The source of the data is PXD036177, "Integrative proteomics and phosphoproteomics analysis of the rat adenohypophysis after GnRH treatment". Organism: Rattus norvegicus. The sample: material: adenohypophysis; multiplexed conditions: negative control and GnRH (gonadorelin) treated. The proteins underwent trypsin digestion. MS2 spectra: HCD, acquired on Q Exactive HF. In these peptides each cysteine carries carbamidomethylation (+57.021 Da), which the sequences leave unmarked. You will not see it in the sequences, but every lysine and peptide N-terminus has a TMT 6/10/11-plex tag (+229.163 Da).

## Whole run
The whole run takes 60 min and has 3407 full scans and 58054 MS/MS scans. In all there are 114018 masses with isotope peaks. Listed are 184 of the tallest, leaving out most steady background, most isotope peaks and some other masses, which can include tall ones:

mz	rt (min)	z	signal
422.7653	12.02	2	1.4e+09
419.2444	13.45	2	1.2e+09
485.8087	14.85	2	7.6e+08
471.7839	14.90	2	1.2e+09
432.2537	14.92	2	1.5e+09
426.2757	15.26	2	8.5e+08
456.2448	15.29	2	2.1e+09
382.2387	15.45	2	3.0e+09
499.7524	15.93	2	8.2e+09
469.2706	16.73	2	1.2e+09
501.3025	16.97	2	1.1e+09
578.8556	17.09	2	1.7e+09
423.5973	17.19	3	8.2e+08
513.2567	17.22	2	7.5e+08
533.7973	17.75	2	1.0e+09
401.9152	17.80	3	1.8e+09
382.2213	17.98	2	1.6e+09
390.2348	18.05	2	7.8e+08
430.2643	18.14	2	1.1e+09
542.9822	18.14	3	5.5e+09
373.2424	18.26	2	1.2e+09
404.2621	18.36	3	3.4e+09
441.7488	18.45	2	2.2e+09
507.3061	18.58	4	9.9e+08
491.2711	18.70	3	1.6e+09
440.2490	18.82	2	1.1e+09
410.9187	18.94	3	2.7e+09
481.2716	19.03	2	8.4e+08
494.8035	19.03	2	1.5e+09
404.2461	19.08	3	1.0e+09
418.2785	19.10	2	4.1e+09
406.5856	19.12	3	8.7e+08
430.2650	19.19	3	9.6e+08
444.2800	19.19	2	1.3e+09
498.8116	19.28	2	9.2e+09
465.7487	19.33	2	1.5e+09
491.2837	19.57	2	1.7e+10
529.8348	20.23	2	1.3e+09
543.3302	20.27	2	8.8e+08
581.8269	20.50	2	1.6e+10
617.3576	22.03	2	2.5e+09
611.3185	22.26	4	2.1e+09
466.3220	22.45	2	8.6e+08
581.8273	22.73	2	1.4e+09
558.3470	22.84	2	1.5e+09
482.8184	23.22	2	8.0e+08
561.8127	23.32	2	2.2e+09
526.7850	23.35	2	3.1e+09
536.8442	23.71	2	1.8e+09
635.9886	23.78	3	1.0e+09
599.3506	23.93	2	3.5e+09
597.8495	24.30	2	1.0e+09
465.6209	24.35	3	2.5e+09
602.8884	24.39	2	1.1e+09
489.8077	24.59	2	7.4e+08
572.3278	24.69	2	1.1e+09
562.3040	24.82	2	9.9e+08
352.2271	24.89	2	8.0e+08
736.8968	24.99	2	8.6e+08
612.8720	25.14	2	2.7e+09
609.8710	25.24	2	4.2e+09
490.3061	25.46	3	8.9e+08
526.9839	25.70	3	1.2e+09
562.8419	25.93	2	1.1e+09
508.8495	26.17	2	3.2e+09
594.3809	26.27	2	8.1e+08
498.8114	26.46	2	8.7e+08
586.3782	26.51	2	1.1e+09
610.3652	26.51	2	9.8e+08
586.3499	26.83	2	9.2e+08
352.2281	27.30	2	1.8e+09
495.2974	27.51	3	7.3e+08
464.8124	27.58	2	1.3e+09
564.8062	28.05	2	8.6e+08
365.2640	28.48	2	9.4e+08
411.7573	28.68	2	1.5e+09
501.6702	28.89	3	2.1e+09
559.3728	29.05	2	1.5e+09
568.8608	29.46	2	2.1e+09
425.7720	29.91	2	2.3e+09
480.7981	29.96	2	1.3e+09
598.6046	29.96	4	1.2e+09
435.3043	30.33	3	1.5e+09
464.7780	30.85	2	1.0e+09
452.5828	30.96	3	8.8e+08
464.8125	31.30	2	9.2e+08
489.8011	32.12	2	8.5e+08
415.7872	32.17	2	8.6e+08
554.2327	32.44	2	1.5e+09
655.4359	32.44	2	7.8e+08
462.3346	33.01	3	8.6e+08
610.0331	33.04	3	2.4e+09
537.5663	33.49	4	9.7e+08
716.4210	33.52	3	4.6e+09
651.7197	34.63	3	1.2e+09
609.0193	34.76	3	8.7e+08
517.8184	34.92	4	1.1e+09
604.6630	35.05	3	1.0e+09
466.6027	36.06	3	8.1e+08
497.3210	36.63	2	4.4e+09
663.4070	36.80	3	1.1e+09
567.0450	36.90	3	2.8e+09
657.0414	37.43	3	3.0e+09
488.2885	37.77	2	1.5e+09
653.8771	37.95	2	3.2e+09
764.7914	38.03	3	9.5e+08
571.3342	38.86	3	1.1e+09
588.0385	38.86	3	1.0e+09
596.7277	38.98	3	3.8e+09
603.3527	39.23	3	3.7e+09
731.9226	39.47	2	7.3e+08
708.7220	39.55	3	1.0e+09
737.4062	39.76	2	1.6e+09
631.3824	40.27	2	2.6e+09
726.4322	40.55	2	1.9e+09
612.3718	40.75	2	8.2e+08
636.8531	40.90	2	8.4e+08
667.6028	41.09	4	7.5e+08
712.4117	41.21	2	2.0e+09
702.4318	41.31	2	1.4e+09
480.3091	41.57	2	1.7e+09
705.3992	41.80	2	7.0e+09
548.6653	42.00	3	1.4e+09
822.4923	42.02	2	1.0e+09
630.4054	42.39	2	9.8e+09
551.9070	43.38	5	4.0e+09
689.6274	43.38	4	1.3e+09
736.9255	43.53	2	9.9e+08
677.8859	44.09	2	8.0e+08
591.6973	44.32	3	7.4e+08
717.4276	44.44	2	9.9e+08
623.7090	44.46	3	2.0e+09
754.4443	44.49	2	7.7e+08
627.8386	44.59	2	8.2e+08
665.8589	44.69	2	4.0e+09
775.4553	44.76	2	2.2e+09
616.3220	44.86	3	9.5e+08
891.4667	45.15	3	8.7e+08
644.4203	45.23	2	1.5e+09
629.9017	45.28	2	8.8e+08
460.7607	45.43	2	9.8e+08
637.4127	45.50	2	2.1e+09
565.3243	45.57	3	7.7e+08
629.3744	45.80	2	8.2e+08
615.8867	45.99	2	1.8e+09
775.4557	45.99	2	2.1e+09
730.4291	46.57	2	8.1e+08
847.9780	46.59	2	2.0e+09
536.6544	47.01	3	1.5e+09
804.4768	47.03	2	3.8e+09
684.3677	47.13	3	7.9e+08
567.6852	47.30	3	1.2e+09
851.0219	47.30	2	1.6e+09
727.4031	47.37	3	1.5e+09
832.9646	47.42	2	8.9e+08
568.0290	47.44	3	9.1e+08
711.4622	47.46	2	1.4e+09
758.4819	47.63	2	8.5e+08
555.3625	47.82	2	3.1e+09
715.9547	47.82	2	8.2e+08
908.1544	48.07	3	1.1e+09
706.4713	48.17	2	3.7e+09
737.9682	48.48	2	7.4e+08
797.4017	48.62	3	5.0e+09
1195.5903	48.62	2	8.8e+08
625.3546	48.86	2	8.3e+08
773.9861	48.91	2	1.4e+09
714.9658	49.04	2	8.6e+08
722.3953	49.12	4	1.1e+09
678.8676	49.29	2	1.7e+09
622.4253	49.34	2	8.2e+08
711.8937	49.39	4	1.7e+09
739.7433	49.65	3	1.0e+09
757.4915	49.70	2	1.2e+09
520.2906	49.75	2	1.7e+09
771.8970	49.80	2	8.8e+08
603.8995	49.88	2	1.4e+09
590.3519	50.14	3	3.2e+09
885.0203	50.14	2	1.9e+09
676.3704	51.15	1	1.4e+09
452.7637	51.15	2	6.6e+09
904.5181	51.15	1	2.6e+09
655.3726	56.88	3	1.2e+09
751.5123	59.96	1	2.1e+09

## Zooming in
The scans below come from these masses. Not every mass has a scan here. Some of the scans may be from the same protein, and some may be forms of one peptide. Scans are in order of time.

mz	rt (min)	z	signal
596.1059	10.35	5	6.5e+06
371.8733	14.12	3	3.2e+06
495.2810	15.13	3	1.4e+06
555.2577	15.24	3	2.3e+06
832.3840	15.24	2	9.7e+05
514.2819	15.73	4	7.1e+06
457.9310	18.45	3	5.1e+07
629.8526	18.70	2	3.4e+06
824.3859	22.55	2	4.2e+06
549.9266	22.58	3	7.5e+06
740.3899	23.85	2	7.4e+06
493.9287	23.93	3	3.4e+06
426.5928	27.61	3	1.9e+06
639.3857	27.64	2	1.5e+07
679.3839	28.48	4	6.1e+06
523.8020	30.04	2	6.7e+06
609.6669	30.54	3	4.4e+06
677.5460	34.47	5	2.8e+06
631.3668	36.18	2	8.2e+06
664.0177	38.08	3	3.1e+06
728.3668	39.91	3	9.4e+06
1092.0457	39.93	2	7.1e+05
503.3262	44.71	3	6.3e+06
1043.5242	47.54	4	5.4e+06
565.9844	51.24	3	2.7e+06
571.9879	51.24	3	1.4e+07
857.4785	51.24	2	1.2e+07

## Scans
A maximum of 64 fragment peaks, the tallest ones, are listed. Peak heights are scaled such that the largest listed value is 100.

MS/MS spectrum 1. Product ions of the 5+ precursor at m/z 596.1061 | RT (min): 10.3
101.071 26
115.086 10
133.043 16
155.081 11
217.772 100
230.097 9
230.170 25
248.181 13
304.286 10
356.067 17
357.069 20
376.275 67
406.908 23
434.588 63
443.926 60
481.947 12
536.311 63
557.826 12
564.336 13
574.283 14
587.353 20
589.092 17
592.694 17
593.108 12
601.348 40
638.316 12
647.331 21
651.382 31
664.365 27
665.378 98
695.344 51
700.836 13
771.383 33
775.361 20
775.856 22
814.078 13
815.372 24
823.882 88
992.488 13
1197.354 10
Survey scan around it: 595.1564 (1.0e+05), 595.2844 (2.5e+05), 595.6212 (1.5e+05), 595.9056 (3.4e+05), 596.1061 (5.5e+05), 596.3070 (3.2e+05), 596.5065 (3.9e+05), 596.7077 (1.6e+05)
Interpretation: KRPCNSQPCNQRPDDQCK via the M+1 peak
Assignment confidence: 0.98
Source protein: ADAMTS-like protein 4 (Adamtsl4, Q4FZU4)
Peak assignments:
376.275 y1
536.311 y2
664.365 y3
574.283 y7(2+)
638.316 y8(2+)
695.344 y9(2+)
775.361 y10(2+)
823.882 y11(2+)
557.826 b5(2+)
601.348 b6(2+)
665.378 b7(2+)
443.926 b7(3+)
771.383 b15(3+)
814.078 b16(3+)
647.331 y3-17
815.372 y11-17(2+)
101.071 immonium Q
133.043 immonium C(cam)
230.170 tag ion
775.856 y10(2+) iso1

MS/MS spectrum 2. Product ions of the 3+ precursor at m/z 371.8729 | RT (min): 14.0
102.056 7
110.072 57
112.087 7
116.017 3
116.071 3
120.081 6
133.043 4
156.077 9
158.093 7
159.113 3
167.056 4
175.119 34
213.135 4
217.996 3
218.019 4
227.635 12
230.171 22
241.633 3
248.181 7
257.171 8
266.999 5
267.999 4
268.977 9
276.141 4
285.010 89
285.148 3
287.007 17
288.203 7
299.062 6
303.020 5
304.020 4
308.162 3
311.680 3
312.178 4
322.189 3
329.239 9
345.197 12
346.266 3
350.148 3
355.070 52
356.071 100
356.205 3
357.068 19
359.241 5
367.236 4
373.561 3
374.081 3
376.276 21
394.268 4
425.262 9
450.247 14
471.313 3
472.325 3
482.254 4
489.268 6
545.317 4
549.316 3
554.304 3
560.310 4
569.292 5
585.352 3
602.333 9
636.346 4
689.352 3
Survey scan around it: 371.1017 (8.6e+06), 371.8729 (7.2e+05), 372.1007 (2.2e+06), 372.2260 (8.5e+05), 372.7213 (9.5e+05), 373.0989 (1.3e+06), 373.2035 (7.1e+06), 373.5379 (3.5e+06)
Interpretation: VCAEHLR
Assignment confidence: 0.99
Source protein: Interferon-induced helicase C domain-containing protein 1 (Ifih1, A6HLW0)
Peak assignments:
175.119 y1
288.203 y2
425.262 y3
213.135 y3(2+)
554.304 y4
329.239 b1
489.268 b2
560.310 b3
689.352 b4
158.093 y1-17
102.056 immonium E
110.072 immonium H
112.087 immonium R-17
133.043 immonium C(cam)
230.171 tag ion

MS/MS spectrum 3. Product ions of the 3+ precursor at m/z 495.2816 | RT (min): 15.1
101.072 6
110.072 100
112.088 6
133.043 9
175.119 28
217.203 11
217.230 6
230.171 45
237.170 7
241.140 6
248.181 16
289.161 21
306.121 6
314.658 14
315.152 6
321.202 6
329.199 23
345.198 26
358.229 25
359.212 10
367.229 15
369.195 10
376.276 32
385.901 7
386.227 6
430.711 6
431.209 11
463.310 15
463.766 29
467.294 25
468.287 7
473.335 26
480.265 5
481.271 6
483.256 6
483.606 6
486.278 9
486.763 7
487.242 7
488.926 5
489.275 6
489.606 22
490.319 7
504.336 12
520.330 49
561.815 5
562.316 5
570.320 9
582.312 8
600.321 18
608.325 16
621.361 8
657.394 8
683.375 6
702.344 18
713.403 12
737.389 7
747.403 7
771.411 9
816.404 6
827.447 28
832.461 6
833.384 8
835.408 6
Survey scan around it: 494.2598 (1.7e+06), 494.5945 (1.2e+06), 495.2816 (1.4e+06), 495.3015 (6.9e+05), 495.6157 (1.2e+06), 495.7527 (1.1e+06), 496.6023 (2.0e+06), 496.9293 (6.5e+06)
Interpretation: DPGTLNHGSK
Assignment confidence: 0.99
Source protein: Serine/threonine-protein kinase PAK 1 (Pak1, P35465)
Peak assignments:
376.276 y1
463.310 y2
520.330 y3
657.394 y4
329.199 y4(2+)
570.320 y9(2+)
345.198 b1
600.321 b4
713.403 b5
827.447 b6
561.815 y9-17(2+)
582.312 b4-18
489.275 parent-18(3+)
489.606 parent-17(3+)
483.256 int PGTLN
110.072 immonium H
230.171 tag ion
562.316 y9-17(2+) iso1

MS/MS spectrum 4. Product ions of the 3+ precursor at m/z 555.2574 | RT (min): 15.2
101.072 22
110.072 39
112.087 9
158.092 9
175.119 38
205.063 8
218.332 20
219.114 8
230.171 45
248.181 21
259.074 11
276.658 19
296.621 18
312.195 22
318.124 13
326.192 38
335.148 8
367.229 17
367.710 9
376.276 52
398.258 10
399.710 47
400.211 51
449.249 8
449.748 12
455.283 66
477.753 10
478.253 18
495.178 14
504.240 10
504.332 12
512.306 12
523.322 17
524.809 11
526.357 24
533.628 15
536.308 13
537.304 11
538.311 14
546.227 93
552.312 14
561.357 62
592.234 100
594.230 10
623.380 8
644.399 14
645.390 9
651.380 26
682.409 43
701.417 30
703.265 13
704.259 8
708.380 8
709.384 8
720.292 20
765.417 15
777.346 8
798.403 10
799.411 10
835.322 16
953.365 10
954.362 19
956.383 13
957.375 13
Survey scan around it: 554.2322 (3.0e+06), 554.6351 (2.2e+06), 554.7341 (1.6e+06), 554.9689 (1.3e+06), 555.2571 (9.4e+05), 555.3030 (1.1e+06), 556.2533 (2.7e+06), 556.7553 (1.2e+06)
Interpretation: PAGVQM[Oxidation]DQPCCR
Assignment confidence: 0.99
Source protein: Endophilin-A1 (Sh3gl2, O35179)
Peak assignments:
175.119 y1
335.148 y2
495.178 y3
592.234 y4
296.621 y4(2+)
720.292 y5
835.322 y6
398.258 b2
455.283 b3
682.409 b5
158.092 y1-17
318.124 y2-17
703.265 y5-17
101.072 immonium Q
112.087 immonium R-17
230.171 tag ion

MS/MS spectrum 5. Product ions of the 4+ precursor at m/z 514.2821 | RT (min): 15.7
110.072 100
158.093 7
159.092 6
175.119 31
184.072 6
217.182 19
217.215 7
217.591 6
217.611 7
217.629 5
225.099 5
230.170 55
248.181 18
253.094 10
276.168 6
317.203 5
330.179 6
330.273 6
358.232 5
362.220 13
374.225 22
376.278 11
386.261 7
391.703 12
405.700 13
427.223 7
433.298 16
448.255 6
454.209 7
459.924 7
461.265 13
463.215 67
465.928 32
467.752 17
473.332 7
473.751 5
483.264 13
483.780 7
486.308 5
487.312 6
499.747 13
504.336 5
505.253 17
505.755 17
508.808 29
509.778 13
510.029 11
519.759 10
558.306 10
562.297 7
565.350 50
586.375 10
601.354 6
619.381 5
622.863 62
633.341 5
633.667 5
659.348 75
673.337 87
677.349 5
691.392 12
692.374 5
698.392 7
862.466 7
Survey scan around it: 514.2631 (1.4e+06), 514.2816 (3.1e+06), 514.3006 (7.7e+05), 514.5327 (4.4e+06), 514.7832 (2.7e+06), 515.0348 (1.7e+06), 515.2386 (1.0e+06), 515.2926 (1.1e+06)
Interpretation: SGPSDHDLKPNATTR
Assignment confidence: 0.99
Source protein: Phosphatidylinositol 3-kinase catalytic subunit type 3 (Pik3c3, O88763)
Peak assignments:
175.119 y1
276.168 y2
448.255 y4
562.297 y5
659.348 y6
330.179 y6(2+)
508.808 y7(2+)
565.350 y8(2+)
622.863 y9(2+)
691.392 y10(2+)
461.265 y10(3+)
317.203 b1
374.225 b2
558.306 b4
673.337 b5
405.700 b6(2+)
463.215 b7(2+)
519.759 b8(2+)
698.392 b9(2+)
465.928 b9(3+)
158.093 y1-17
454.209 b7-18(2+)
509.778 parent-18(4+)
510.029 parent-17(4+)
225.099 int DH-28
253.094 int DH
586.375 int DLK
110.072 immonium H
230.170 tag ion

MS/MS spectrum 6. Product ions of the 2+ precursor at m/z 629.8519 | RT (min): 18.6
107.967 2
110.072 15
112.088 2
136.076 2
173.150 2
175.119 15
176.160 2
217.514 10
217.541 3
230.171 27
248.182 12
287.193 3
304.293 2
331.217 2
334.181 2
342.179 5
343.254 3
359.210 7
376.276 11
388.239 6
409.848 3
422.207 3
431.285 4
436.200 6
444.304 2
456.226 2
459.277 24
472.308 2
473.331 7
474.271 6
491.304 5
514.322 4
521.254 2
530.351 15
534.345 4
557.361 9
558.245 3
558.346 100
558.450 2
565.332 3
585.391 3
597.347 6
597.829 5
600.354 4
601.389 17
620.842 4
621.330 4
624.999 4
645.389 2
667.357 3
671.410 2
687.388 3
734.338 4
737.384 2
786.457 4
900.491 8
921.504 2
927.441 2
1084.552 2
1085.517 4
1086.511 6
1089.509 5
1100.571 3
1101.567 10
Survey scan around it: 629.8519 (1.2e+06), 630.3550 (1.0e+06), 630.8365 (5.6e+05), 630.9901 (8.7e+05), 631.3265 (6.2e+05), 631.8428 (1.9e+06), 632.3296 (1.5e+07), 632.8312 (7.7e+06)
Interpretation: ELQSVNPSR
Assignment confidence: 0.90
Source protein: Asparagine synthetase domain-containing protein 1 (Asnsd1, D3ZWR3)
Peak assignments:
175.119 y1
359.210 b1
600.354 b3
687.388 b4
786.457 b5
900.491 b6
342.179 y3-17
456.226 y4-17
331.217 a1
444.304 a2
620.842 parent-18(2+)
621.330 parent-17(2+)
112.088 immonium R-17
230.171 tag ion

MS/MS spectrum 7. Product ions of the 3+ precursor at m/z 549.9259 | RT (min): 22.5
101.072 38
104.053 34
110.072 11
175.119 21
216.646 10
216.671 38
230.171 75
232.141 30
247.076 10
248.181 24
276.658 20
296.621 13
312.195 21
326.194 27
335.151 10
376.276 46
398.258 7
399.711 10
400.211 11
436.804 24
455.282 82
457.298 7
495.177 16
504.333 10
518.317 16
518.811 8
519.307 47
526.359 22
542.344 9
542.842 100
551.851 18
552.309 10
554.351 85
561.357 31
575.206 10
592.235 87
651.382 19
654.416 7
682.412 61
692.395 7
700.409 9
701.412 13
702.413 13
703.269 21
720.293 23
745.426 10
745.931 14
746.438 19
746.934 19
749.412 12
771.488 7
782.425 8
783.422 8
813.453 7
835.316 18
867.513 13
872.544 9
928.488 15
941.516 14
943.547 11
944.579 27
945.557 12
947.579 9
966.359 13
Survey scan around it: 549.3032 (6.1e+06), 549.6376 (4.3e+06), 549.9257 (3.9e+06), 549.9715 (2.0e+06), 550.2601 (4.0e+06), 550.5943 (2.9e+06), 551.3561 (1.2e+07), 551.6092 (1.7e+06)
Against scan 4, the neutral mass is about 15.99 Da lighter. The peaks in common include scan 4's b5, y1, y2, y3, y4, y4(2+), y5 and y6.
Interpretation: PAGVQMDQPCCR
Assignment confidence: 0.99
Source protein: Endophilin-A1 (Sh3gl2, O35179)
Peak assignments:
175.119 y1
335.151 y2
495.177 y3
592.235 y4
296.621 y4(2+)
720.293 y5
835.316 y6
966.359 y7
398.258 b2
455.282 b3
554.351 b4
682.412 b5
813.453 b6
928.488 b7
575.206 y4-17
703.269 y5-17
526.359 a4
654.416 a5
101.072 immonium Q
104.053 immonium M
230.171 tag ion

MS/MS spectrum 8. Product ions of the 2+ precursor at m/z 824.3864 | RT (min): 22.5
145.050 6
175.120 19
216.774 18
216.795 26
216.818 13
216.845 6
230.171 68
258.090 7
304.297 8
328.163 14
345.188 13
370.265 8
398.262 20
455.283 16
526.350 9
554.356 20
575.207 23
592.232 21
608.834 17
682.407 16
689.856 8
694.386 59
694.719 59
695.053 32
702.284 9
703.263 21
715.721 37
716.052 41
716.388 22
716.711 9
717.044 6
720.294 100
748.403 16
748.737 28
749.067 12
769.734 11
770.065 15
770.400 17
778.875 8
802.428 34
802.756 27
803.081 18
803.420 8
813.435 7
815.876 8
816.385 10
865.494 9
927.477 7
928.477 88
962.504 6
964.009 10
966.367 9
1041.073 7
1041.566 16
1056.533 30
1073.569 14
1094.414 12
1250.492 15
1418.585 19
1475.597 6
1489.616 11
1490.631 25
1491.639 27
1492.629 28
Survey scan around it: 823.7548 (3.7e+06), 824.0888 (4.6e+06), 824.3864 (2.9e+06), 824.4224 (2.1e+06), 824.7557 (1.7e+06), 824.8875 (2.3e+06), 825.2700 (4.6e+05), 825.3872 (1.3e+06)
Same neutral mass as scan 7, at another charge and at about the same time. The peaks in common include scan 7's b4, b5, b6, b7, y1, y4, y5 and y7.
Interpretation: PAGVQMDQPCCR
Assignment confidence: 0.99
Source protein: Endophilin-A1 (Sh3gl2, O35179)
Peak assignments:
175.120 y1
592.232 y4
720.294 y5
966.367 y7
1094.414 y8
1250.492 y10
398.262 b2
455.283 b3
554.356 b4
682.407 b5
813.435 b6
928.477 b7
1056.533 b8
575.207 y4-17
703.263 y5-17
370.265 a2
815.876 parent-17(2+)
230.171 tag ion
816.385 parent-17(2+) iso1

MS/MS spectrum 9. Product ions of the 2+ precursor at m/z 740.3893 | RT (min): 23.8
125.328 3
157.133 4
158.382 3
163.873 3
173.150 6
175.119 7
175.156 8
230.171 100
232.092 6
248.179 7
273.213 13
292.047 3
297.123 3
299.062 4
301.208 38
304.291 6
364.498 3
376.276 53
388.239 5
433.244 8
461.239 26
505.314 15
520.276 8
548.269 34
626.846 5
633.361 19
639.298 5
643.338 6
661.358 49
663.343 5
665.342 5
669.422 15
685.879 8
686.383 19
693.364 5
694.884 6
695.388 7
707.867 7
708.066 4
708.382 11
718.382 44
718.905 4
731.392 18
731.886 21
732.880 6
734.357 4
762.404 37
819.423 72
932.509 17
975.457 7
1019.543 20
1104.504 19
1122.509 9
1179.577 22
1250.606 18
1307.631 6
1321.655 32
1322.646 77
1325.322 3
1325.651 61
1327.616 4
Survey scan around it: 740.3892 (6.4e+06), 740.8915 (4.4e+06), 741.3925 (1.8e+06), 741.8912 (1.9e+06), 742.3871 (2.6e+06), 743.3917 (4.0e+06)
Interpretation: ACSLGPCEK
Assignment confidence: 0.99
Source protein: ADAMTS-like protein 4 (Adamtsl4, Q4FZU4)
Peak assignments:
376.276 y1
505.314 y2
665.342 y3
762.404 y4
819.423 y5
932.509 y6
1019.543 y7
1179.577 y8
301.208 b1
461.239 b2
548.269 b3
661.358 b4
718.382 b5
975.457 b7
1104.504 b8
643.338 b4-18
273.213 a1
433.244 a2
520.276 a3
633.361 a4
731.392 parent-18(2+)
731.886 parent-17(2+)
230.171 tag ion

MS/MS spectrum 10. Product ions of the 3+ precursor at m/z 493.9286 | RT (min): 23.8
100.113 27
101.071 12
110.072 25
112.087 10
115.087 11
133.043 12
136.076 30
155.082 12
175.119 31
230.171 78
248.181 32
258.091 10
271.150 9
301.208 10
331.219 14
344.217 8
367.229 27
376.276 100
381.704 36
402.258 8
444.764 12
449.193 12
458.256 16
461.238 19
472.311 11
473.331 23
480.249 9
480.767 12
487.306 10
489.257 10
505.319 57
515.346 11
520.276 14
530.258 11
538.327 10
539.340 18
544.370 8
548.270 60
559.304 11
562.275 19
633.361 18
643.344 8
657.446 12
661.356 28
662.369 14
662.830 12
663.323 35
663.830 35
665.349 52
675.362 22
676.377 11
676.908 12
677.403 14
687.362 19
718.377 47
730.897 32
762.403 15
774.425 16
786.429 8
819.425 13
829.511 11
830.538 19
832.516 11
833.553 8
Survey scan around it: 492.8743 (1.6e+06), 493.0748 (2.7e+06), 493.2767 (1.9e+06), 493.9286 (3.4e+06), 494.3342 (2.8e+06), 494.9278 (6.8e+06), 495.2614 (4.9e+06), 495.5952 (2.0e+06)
Same neutral mass as scan 9, at another charge and at about the same time. Shared peaks include scan 9's b3, b4, b5, y1, y2, y3, y4 and y5.
Interpretation: ACSLGPCEK
Assignment confidence: 0.99
Source protein: ADAMTS-like protein 4 (Adamtsl4, Q4FZU4)
Peak assignments:
376.276 y1
505.319 y2
665.349 y3
762.403 y4
381.704 y4(2+)
819.425 y5
301.208 b1
461.238 b2
548.270 b3
661.356 b4
718.377 b5
487.306 y2-18
530.258 b3-18
643.344 b4-18
520.276 a3
633.361 a4
133.043 immonium C(cam)
230.171 tag ion

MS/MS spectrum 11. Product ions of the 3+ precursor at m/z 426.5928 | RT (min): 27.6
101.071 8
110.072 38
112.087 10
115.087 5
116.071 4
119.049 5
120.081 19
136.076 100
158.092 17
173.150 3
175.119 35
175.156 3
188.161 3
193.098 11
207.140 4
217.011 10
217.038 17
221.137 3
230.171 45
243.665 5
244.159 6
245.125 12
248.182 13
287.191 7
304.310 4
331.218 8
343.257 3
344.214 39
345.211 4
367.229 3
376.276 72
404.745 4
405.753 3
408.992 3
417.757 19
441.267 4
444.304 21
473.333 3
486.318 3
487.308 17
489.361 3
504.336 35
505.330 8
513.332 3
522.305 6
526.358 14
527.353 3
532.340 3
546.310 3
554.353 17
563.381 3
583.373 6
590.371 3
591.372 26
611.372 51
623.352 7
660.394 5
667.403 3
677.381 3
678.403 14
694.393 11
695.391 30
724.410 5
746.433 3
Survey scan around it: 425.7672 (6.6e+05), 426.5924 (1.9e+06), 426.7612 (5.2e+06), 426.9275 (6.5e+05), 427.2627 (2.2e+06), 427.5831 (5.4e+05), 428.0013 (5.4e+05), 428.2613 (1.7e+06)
Interpretation: GGPLGYQK
Assignment confidence: 0.99
Source protein: ADAMTS-like protein 4 (Adamtsl4, Q4FZU4)
Peak assignments:
376.276 y1
504.336 y2
667.403 y3
287.191 b1
344.214 b2
441.267 b3
554.353 b4
611.372 b5
487.308 y2-17
244.159 y2-17(2+)
526.358 a4
583.373 a5
101.071 immonium Q
136.076 immonium Y
230.171 tag ion

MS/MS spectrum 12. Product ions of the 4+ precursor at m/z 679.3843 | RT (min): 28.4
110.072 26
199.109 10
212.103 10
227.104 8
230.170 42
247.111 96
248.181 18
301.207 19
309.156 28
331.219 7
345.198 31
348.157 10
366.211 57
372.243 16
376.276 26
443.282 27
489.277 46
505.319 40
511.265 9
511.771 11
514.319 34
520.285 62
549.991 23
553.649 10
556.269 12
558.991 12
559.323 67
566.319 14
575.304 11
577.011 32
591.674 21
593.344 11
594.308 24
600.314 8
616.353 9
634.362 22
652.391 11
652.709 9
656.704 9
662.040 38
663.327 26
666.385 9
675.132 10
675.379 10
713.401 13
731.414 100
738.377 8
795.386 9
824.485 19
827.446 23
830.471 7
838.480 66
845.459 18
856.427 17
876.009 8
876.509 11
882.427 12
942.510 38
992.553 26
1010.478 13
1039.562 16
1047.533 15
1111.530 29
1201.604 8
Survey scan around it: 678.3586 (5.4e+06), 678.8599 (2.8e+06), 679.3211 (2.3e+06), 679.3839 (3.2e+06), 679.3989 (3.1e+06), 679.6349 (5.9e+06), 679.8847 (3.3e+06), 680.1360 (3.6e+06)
Compared with scan 3, this peptide measures about 1230.69 Da heavier. The peaks in common include scan 3's b1, b4, b5, b6 and y1.
Interpretation: DPGTLNHGSKPLPPNPEEK
Assignment confidence: 0.99
Source protein: Serine/threonine-protein kinase PAK 1 (Pak1, P35465)
Peak assignments:
376.276 y1
505.319 y2
634.362 y3
731.414 y4
366.211 y4(2+)
845.459 y5
942.510 y6
1039.562 y7
520.285 y7(2+)
876.009 y12(2+)
345.198 b1
600.314 b4
713.401 b5
827.446 b6
511.265 b8(2+)
489.277 b10(3+)
838.480 b12(2+)
559.323 b12(3+)
591.674 b13(3+)
992.553 b15(2+)
662.040 b15(3+)
616.353 y3-18
511.771 y7-17(2+)
675.132 parent-17(4+)
199.109 int PE-28
212.103 int PN
227.104 int PE
309.156 int PPN
110.072 immonium H
230.170 tag ion
675.379 parent-17(4+) iso1
876.509 y12(2+) iso1

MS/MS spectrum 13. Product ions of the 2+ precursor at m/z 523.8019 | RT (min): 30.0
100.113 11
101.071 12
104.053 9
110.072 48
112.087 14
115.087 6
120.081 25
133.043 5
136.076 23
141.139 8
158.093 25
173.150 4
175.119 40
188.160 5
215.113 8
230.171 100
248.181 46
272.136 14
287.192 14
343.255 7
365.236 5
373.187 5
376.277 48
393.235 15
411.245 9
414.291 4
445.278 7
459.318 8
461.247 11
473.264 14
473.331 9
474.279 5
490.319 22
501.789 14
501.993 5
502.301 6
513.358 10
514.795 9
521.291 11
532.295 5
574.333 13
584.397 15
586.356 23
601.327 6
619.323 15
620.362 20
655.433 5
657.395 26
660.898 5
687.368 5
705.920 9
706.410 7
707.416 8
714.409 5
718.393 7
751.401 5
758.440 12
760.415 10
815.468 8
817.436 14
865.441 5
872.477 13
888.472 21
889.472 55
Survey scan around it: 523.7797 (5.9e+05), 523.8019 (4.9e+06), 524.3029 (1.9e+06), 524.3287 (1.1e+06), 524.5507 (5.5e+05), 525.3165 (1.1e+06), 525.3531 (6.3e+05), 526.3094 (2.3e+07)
Interpretation: GWLATGGR
Assignment confidence: 0.99
Source protein: GATOR2 complex protein WDR24 (Wdr24, A0A8I6AND7)
Peak assignments:
175.119 y1
461.247 y5
574.333 y6
760.415 y7
287.192 b1
586.356 b3
657.395 b4
758.440 b5
815.468 b6
872.477 b7
158.093 y1-17
215.113 y2-17
272.136 y3-17
373.187 y4-17
445.278 a2
514.795 parent-18(2+)
112.087 immonium R-17
230.171 tag ion

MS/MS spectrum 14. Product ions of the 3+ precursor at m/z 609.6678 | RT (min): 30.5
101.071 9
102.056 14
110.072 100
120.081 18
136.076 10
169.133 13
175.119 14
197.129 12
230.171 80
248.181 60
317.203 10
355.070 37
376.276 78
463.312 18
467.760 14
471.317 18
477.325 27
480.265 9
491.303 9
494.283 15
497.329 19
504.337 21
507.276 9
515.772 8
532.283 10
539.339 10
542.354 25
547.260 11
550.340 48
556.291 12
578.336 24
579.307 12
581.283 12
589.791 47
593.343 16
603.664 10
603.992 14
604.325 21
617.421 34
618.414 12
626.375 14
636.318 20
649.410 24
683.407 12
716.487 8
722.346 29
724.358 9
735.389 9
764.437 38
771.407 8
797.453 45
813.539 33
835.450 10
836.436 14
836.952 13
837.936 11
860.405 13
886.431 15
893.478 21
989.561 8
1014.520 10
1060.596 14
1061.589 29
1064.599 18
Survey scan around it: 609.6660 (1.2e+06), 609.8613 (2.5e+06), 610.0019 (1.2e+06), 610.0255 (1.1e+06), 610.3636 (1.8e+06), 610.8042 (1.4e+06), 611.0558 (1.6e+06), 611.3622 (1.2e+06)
Interpretation: GPLWNHEDVSSK
Assignment confidence: 0.99
Source protein: FRY like transcription coactivator (Fryl, D3ZQY4)
Peak assignments:
376.276 y1
463.312 y2
550.340 y3
649.410 y4
764.437 y5
893.478 y6
515.772 y7(2+)
497.329 b3
683.407 b4
797.453 b5
467.760 b6(2+)
532.283 b7(2+)
589.791 b8(2+)
581.283 b8-17(2+)
603.664 parent-18(3+)
603.992 parent-17(3+)
102.056 immonium E
110.072 immonium H
230.171 tag ion
604.325 parent-17(3+) iso1

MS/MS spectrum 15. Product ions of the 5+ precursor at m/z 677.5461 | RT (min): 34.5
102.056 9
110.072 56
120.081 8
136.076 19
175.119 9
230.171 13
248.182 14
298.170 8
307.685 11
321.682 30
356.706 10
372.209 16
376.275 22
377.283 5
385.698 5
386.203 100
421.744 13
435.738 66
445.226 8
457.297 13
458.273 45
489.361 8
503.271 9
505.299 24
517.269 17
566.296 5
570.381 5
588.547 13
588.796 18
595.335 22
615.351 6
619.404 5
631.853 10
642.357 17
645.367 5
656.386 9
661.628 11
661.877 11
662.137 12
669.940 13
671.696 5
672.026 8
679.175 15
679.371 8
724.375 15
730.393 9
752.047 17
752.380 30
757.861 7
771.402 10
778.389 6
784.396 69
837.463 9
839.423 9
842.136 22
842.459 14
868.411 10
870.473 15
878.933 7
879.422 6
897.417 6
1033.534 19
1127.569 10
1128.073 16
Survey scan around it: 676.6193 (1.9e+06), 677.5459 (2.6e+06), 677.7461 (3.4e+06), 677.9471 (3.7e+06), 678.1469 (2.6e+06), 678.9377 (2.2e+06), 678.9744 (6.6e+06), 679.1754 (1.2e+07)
Interpretation: FQHEVYPPCKPECESSLLEHPVSR
Assignment confidence: 0.90
Source protein: Autophagy related 2B (Atg2b, F1MAF8)
Peak assignments:
175.119 y1
458.273 y4
595.335 y5
298.170 y5(2+)
724.375 y6
837.463 y7
1127.569 y17(2+)
752.047 y17(3+)
784.396 y18(3+)
505.299 b2
642.357 b3
321.682 b3(2+)
771.402 b4
386.203 b4(2+)
870.473 b5
435.738 b5(2+)
1033.534 b6
517.269 b6(2+)
615.351 int PCK
102.056 immonium E
110.072 immonium H
120.081 immonium F
136.076 immonium Y
230.171 tag ion
752.380 y17(3+) iso1
1128.073 y17(2+) iso1

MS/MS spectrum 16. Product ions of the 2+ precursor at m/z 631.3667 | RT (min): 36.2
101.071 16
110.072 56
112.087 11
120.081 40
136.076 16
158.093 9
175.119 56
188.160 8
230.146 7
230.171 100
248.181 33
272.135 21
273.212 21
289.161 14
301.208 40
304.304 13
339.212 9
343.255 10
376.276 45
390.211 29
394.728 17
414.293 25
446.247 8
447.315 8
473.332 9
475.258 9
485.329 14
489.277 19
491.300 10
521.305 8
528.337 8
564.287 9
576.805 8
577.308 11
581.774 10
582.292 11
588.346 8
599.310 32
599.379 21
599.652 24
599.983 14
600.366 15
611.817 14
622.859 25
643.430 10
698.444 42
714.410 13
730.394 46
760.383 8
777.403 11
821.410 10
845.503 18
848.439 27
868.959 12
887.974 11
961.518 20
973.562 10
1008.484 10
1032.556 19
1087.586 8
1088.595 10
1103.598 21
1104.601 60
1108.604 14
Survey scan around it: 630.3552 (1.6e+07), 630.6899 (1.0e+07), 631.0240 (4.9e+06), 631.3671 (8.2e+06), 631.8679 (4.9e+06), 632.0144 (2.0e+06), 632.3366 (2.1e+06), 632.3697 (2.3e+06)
Interpretation: AIANVFQNR
Assignment confidence: 0.99
Source protein: FRY like transcription coactivator (Fryl, D3ZQY4)
Peak assignments:
175.119 y1
289.161 y2
564.287 y4
777.403 y6
848.439 y7
961.518 y8
301.208 b1
414.293 b2
485.329 b3
599.379 b4
698.444 b5
845.503 b6
973.562 b7
158.093 y1-17
272.135 y2-17
760.383 y6-17
273.212 a1
622.859 parent-17(2+)
101.071 immonium Q
112.087 immonium R-17
120.081 immonium F
230.171 tag ion

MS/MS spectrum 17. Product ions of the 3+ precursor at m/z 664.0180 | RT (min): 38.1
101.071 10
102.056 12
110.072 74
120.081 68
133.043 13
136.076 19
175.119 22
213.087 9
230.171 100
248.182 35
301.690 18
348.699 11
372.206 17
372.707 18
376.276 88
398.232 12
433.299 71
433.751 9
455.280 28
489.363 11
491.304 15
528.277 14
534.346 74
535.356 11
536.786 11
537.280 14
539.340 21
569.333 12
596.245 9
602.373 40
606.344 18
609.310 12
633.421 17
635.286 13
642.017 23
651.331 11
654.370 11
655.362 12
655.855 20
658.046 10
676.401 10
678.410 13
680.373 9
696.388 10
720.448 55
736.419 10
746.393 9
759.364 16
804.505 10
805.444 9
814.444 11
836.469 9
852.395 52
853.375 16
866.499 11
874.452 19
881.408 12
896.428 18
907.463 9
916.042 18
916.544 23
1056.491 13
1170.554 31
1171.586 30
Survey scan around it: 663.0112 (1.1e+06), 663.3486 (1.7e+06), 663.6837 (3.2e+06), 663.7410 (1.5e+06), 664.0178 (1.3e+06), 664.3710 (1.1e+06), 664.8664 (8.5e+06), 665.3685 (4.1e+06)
Interpretation: unknown

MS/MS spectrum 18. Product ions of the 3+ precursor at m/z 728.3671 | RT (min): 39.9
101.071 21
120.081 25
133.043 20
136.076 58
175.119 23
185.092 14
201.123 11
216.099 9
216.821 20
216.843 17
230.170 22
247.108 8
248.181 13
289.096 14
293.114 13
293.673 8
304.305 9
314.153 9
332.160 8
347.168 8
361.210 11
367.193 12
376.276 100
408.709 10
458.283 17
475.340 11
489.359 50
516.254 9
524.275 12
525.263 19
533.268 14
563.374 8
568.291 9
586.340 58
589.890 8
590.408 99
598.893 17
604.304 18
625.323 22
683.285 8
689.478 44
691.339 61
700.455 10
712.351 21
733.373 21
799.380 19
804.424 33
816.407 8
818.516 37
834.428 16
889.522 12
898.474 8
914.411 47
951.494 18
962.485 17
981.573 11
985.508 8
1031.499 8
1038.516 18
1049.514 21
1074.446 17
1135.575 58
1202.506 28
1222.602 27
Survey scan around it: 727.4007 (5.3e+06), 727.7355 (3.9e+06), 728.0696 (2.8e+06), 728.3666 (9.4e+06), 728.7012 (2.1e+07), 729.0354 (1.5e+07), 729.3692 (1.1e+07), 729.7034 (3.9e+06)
Interpretation: MYTSSDCQYEVTIK
Assignment confidence: 0.99
Source protein: GPI inositol-deacylase (Pgap1, Q765A7)
Peak assignments:
376.276 y1
489.359 y2
590.408 y3
689.478 y4
818.516 y5
981.573 y6
361.210 b1
524.275 b2
625.323 b3
712.351 b4
799.380 b5
914.411 b6
1074.446 b7
1202.506 b8
201.123 int VT
289.096 int CQ
293.114 int YE
101.071 immonium Q
133.043 immonium C(cam)
136.076 immonium Y
230.170 tag ion

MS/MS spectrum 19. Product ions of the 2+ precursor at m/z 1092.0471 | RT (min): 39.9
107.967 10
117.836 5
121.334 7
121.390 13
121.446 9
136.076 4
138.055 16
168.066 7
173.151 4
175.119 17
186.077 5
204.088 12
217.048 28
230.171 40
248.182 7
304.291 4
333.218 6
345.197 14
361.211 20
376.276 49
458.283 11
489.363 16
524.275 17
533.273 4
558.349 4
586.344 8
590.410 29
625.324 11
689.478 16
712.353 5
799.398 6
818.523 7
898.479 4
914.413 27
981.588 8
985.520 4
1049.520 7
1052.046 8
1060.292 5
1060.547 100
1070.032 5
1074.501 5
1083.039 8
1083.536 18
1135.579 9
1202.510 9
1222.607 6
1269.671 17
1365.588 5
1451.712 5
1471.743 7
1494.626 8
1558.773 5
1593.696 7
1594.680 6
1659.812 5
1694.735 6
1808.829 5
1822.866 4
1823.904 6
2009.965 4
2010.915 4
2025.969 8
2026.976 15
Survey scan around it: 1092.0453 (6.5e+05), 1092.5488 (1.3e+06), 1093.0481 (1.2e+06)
Same neutral mass as scan 18, in a different charge state and at about the same time. Shared peaks include that scan's b6, b8, y1, y2, y3, y4, y5 and y6.
Interpretation: MYTSSDCQYEVTIK
Assignment confidence: 0.99
Source protein: GPI inositol-deacylase (Pgap1, Q765A7)
Peak assignments:
376.276 y1
489.363 y2
590.410 y3
689.478 y4
818.523 y5
981.588 y6
1269.671 y8
1471.743 y10
1558.773 y11
1659.812 y12
1822.866 y13
361.211 b1
524.275 b2
625.324 b3
712.353 b4
799.398 b5
914.413 b6
1202.510 b8
1365.588 b9
1494.626 b10
1593.696 b11
1694.735 b12
333.218 a1
1083.039 parent-18(2+)
1083.536 parent-17(2+)
136.076 immonium Y
230.171 tag ion

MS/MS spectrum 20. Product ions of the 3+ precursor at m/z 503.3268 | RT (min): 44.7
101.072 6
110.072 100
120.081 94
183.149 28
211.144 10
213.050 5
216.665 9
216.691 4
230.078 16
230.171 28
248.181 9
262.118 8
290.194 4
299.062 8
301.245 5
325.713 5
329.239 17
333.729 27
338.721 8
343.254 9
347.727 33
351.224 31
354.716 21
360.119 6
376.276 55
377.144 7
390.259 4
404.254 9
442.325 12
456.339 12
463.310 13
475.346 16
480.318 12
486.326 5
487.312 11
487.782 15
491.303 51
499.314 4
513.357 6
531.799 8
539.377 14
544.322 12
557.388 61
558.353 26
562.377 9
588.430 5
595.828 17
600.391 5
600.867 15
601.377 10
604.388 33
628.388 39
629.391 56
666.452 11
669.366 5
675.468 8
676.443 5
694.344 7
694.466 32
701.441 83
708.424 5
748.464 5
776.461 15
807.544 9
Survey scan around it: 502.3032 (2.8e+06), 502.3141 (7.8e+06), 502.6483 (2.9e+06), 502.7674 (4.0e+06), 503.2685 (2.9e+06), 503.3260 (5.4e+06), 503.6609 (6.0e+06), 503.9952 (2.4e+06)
Interpretation: LLTHLPLDK
Assignment confidence: 0.99
Source protein: FRY like transcription coactivator (Fryl, D3ZQY4)
Peak assignments:
376.276 y1
491.303 y2
604.388 y3
701.441 y4
351.224 y4(2+)
343.254 b1
456.339 b2
557.388 b3
347.727 b4(2+)
539.377 b3-18
338.721 b4-18(2+)
183.149 int LP-28
211.144 int LP
110.072 immonium H
230.171 tag ion

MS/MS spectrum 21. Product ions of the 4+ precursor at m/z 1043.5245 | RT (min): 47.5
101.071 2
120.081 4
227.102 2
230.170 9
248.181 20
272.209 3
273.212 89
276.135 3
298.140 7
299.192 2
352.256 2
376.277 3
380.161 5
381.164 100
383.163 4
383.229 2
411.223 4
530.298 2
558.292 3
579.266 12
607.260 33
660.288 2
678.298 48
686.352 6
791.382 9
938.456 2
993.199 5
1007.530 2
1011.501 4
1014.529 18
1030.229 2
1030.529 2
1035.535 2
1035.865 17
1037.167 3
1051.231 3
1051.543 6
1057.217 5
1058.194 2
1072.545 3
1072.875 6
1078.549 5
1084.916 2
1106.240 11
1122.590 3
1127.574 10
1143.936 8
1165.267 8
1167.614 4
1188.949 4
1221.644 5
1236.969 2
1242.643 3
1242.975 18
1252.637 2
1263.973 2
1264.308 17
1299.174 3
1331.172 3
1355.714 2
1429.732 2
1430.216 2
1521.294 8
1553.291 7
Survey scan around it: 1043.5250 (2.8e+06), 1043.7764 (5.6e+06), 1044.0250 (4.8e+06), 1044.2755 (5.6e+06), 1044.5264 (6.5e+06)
Interpretation: no confident match

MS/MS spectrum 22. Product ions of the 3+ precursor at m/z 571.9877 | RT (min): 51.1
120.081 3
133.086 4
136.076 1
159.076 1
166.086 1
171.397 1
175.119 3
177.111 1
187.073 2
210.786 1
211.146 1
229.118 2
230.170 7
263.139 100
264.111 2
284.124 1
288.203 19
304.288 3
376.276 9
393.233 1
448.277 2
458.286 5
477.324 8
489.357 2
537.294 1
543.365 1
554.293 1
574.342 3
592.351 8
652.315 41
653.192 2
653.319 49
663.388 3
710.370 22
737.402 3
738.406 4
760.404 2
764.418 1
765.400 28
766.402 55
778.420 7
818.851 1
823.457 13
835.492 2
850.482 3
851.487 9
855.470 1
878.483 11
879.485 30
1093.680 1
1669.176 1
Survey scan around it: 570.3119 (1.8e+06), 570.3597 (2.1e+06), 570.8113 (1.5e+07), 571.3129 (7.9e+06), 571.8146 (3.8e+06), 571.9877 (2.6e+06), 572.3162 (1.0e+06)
Interpretation: AFFDLIDADTK
Assignment confidence: 0.99
Source protein: GPI inositol-deacylase (Pgap1, Q765A7)
Peak assignments:
376.276 y1
477.324 y2
592.351 y3
663.388 y4
778.420 y5
448.277 b2
710.370 b4
823.457 b5
574.342 y3-18
760.404 y5-18
120.081 immonium F
230.170 tag ion

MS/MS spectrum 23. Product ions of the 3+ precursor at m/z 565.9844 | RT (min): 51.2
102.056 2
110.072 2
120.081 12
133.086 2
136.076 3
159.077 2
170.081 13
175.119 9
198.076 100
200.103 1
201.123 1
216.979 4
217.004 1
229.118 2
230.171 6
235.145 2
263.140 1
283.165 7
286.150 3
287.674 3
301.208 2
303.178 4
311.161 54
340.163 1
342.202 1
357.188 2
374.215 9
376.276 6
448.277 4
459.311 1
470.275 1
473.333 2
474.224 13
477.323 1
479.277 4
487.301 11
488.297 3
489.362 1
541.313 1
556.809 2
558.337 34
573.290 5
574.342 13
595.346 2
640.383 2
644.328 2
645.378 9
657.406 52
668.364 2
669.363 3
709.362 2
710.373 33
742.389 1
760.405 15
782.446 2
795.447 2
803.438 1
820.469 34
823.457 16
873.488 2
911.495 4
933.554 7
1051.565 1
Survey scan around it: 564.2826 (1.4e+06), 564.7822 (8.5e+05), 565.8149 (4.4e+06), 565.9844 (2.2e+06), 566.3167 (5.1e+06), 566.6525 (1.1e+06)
Against scan 22, the neutral mass is about 18.01 Da lighter. Recurring here: scan 22's b2, b4, b5, y1 and y2. Moved by the same mass: that scan's y3 to 574.342, y4 to 645.378, y5 to 760.405.
Interpretation: AFFDLIDAD[Dehydrated]TK
Assignment confidence: 0.70
Alternatives: AFFDLIDADT[Dehydrated]K (prob. 0.20)
Localization is not certain.
Source protein: GPI inositol-deacylase (Pgap1, Q765A7)
Peak assignments under the best match:
376.276 y1
477.323 y2
574.342 y3
287.674 y3(2+)
645.378 y4
760.405 y5
873.488 y6
301.208 b1
448.277 b2
595.346 b3
710.373 b4
823.457 b5
1051.565 b7
459.311 y2-18
742.389 y5-18
342.202 int DLI
120.081 immonium F
230.171 tag ion

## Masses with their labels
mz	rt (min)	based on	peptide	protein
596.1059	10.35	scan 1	KRPCNSQPCNQRPDDQCK via the M+1 peak	Adamtsl4
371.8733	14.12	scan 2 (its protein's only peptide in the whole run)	VCAEHLR	Ifih1 (rests on one peptide)
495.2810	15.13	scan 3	DPGTLNHGSK	Pak1
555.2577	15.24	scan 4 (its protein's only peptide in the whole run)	PAGVQM[Oxidation]DQPCCR	Sh3gl2 (rests on one peptide)
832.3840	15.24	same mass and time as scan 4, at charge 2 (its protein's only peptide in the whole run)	PAGVQM[Oxidation]DQPCCR	Sh3gl2 (rests on one peptide)
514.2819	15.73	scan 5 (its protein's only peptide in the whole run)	SGPSDHDLKPNATTR	Pik3c3 (rests on one peptide)
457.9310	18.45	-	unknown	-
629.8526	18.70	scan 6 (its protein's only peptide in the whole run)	ELQSVNPSR	Asnsd1 (rests on one peptide)
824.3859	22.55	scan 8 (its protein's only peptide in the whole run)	PAGVQMDQPCCR	Sh3gl2 (rests on one peptide)
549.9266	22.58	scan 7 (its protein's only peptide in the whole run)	PAGVQMDQPCCR	Sh3gl2 (rests on one peptide)
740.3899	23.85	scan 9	ACSLGPCEK	Adamtsl4
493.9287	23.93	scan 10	ACSLGPCEK	Adamtsl4
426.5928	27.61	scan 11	GGPLGYQK	Adamtsl4
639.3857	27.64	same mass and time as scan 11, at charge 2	GGPLGYQK	Adamtsl4
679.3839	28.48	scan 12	DPGTLNHGSKPLPPNPEEK	Pak1
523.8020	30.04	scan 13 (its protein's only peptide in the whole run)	GWLATGGR	Wdr24 (rests on one peptide)
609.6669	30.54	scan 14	GPLWNHEDVSSK	Fryl
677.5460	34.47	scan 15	FQHEVYPPCKPECESSLLEHPVSR	Atg2b
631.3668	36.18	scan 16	AIANVFQNR	Fryl
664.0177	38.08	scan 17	unknown	-
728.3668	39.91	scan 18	MYTSSDCQYEVTIK	Pgap1
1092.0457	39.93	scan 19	MYTSSDCQYEVTIK	Pgap1
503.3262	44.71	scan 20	LLTHLPLDK	Fryl
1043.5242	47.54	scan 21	unknown	-
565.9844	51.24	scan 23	AFFDLIDAD[Dehydrated]TK (site uncertain)	Pgap1
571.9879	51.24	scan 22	AFFDLIDADTK	Pgap1
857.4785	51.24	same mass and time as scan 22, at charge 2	AFFDLIDADTK	Pgap1

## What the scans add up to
- Scans 1, 9, 10 and 11: 3 peptides of ADAMTS-like protein 4 (Adamtsl4, Q4FZU4). These scans cover residues 456-463, 858-866 and 973-990 of its 1030 residues.
- Scans 3 and 12: 2 peptides of Serine/threonine-protein kinase PAK 1 (Pak1, P35465). These scans cover residues 30-48 of its 544 residues.
- Scans 14, 16 and 20: 3 peptides of FRY like transcription coactivator (Fryl, D3ZQY4). These scans cover residues 1304-1312, 1875-1886 and 2141-2149 of its 3118 residues.
- Scans 18, 19, 22 and 23: 2 peptides of GPI inositol-deacylase (Pgap1, Q765A7). These scans cover residues 298-308 and 567-580 of its 922 residues.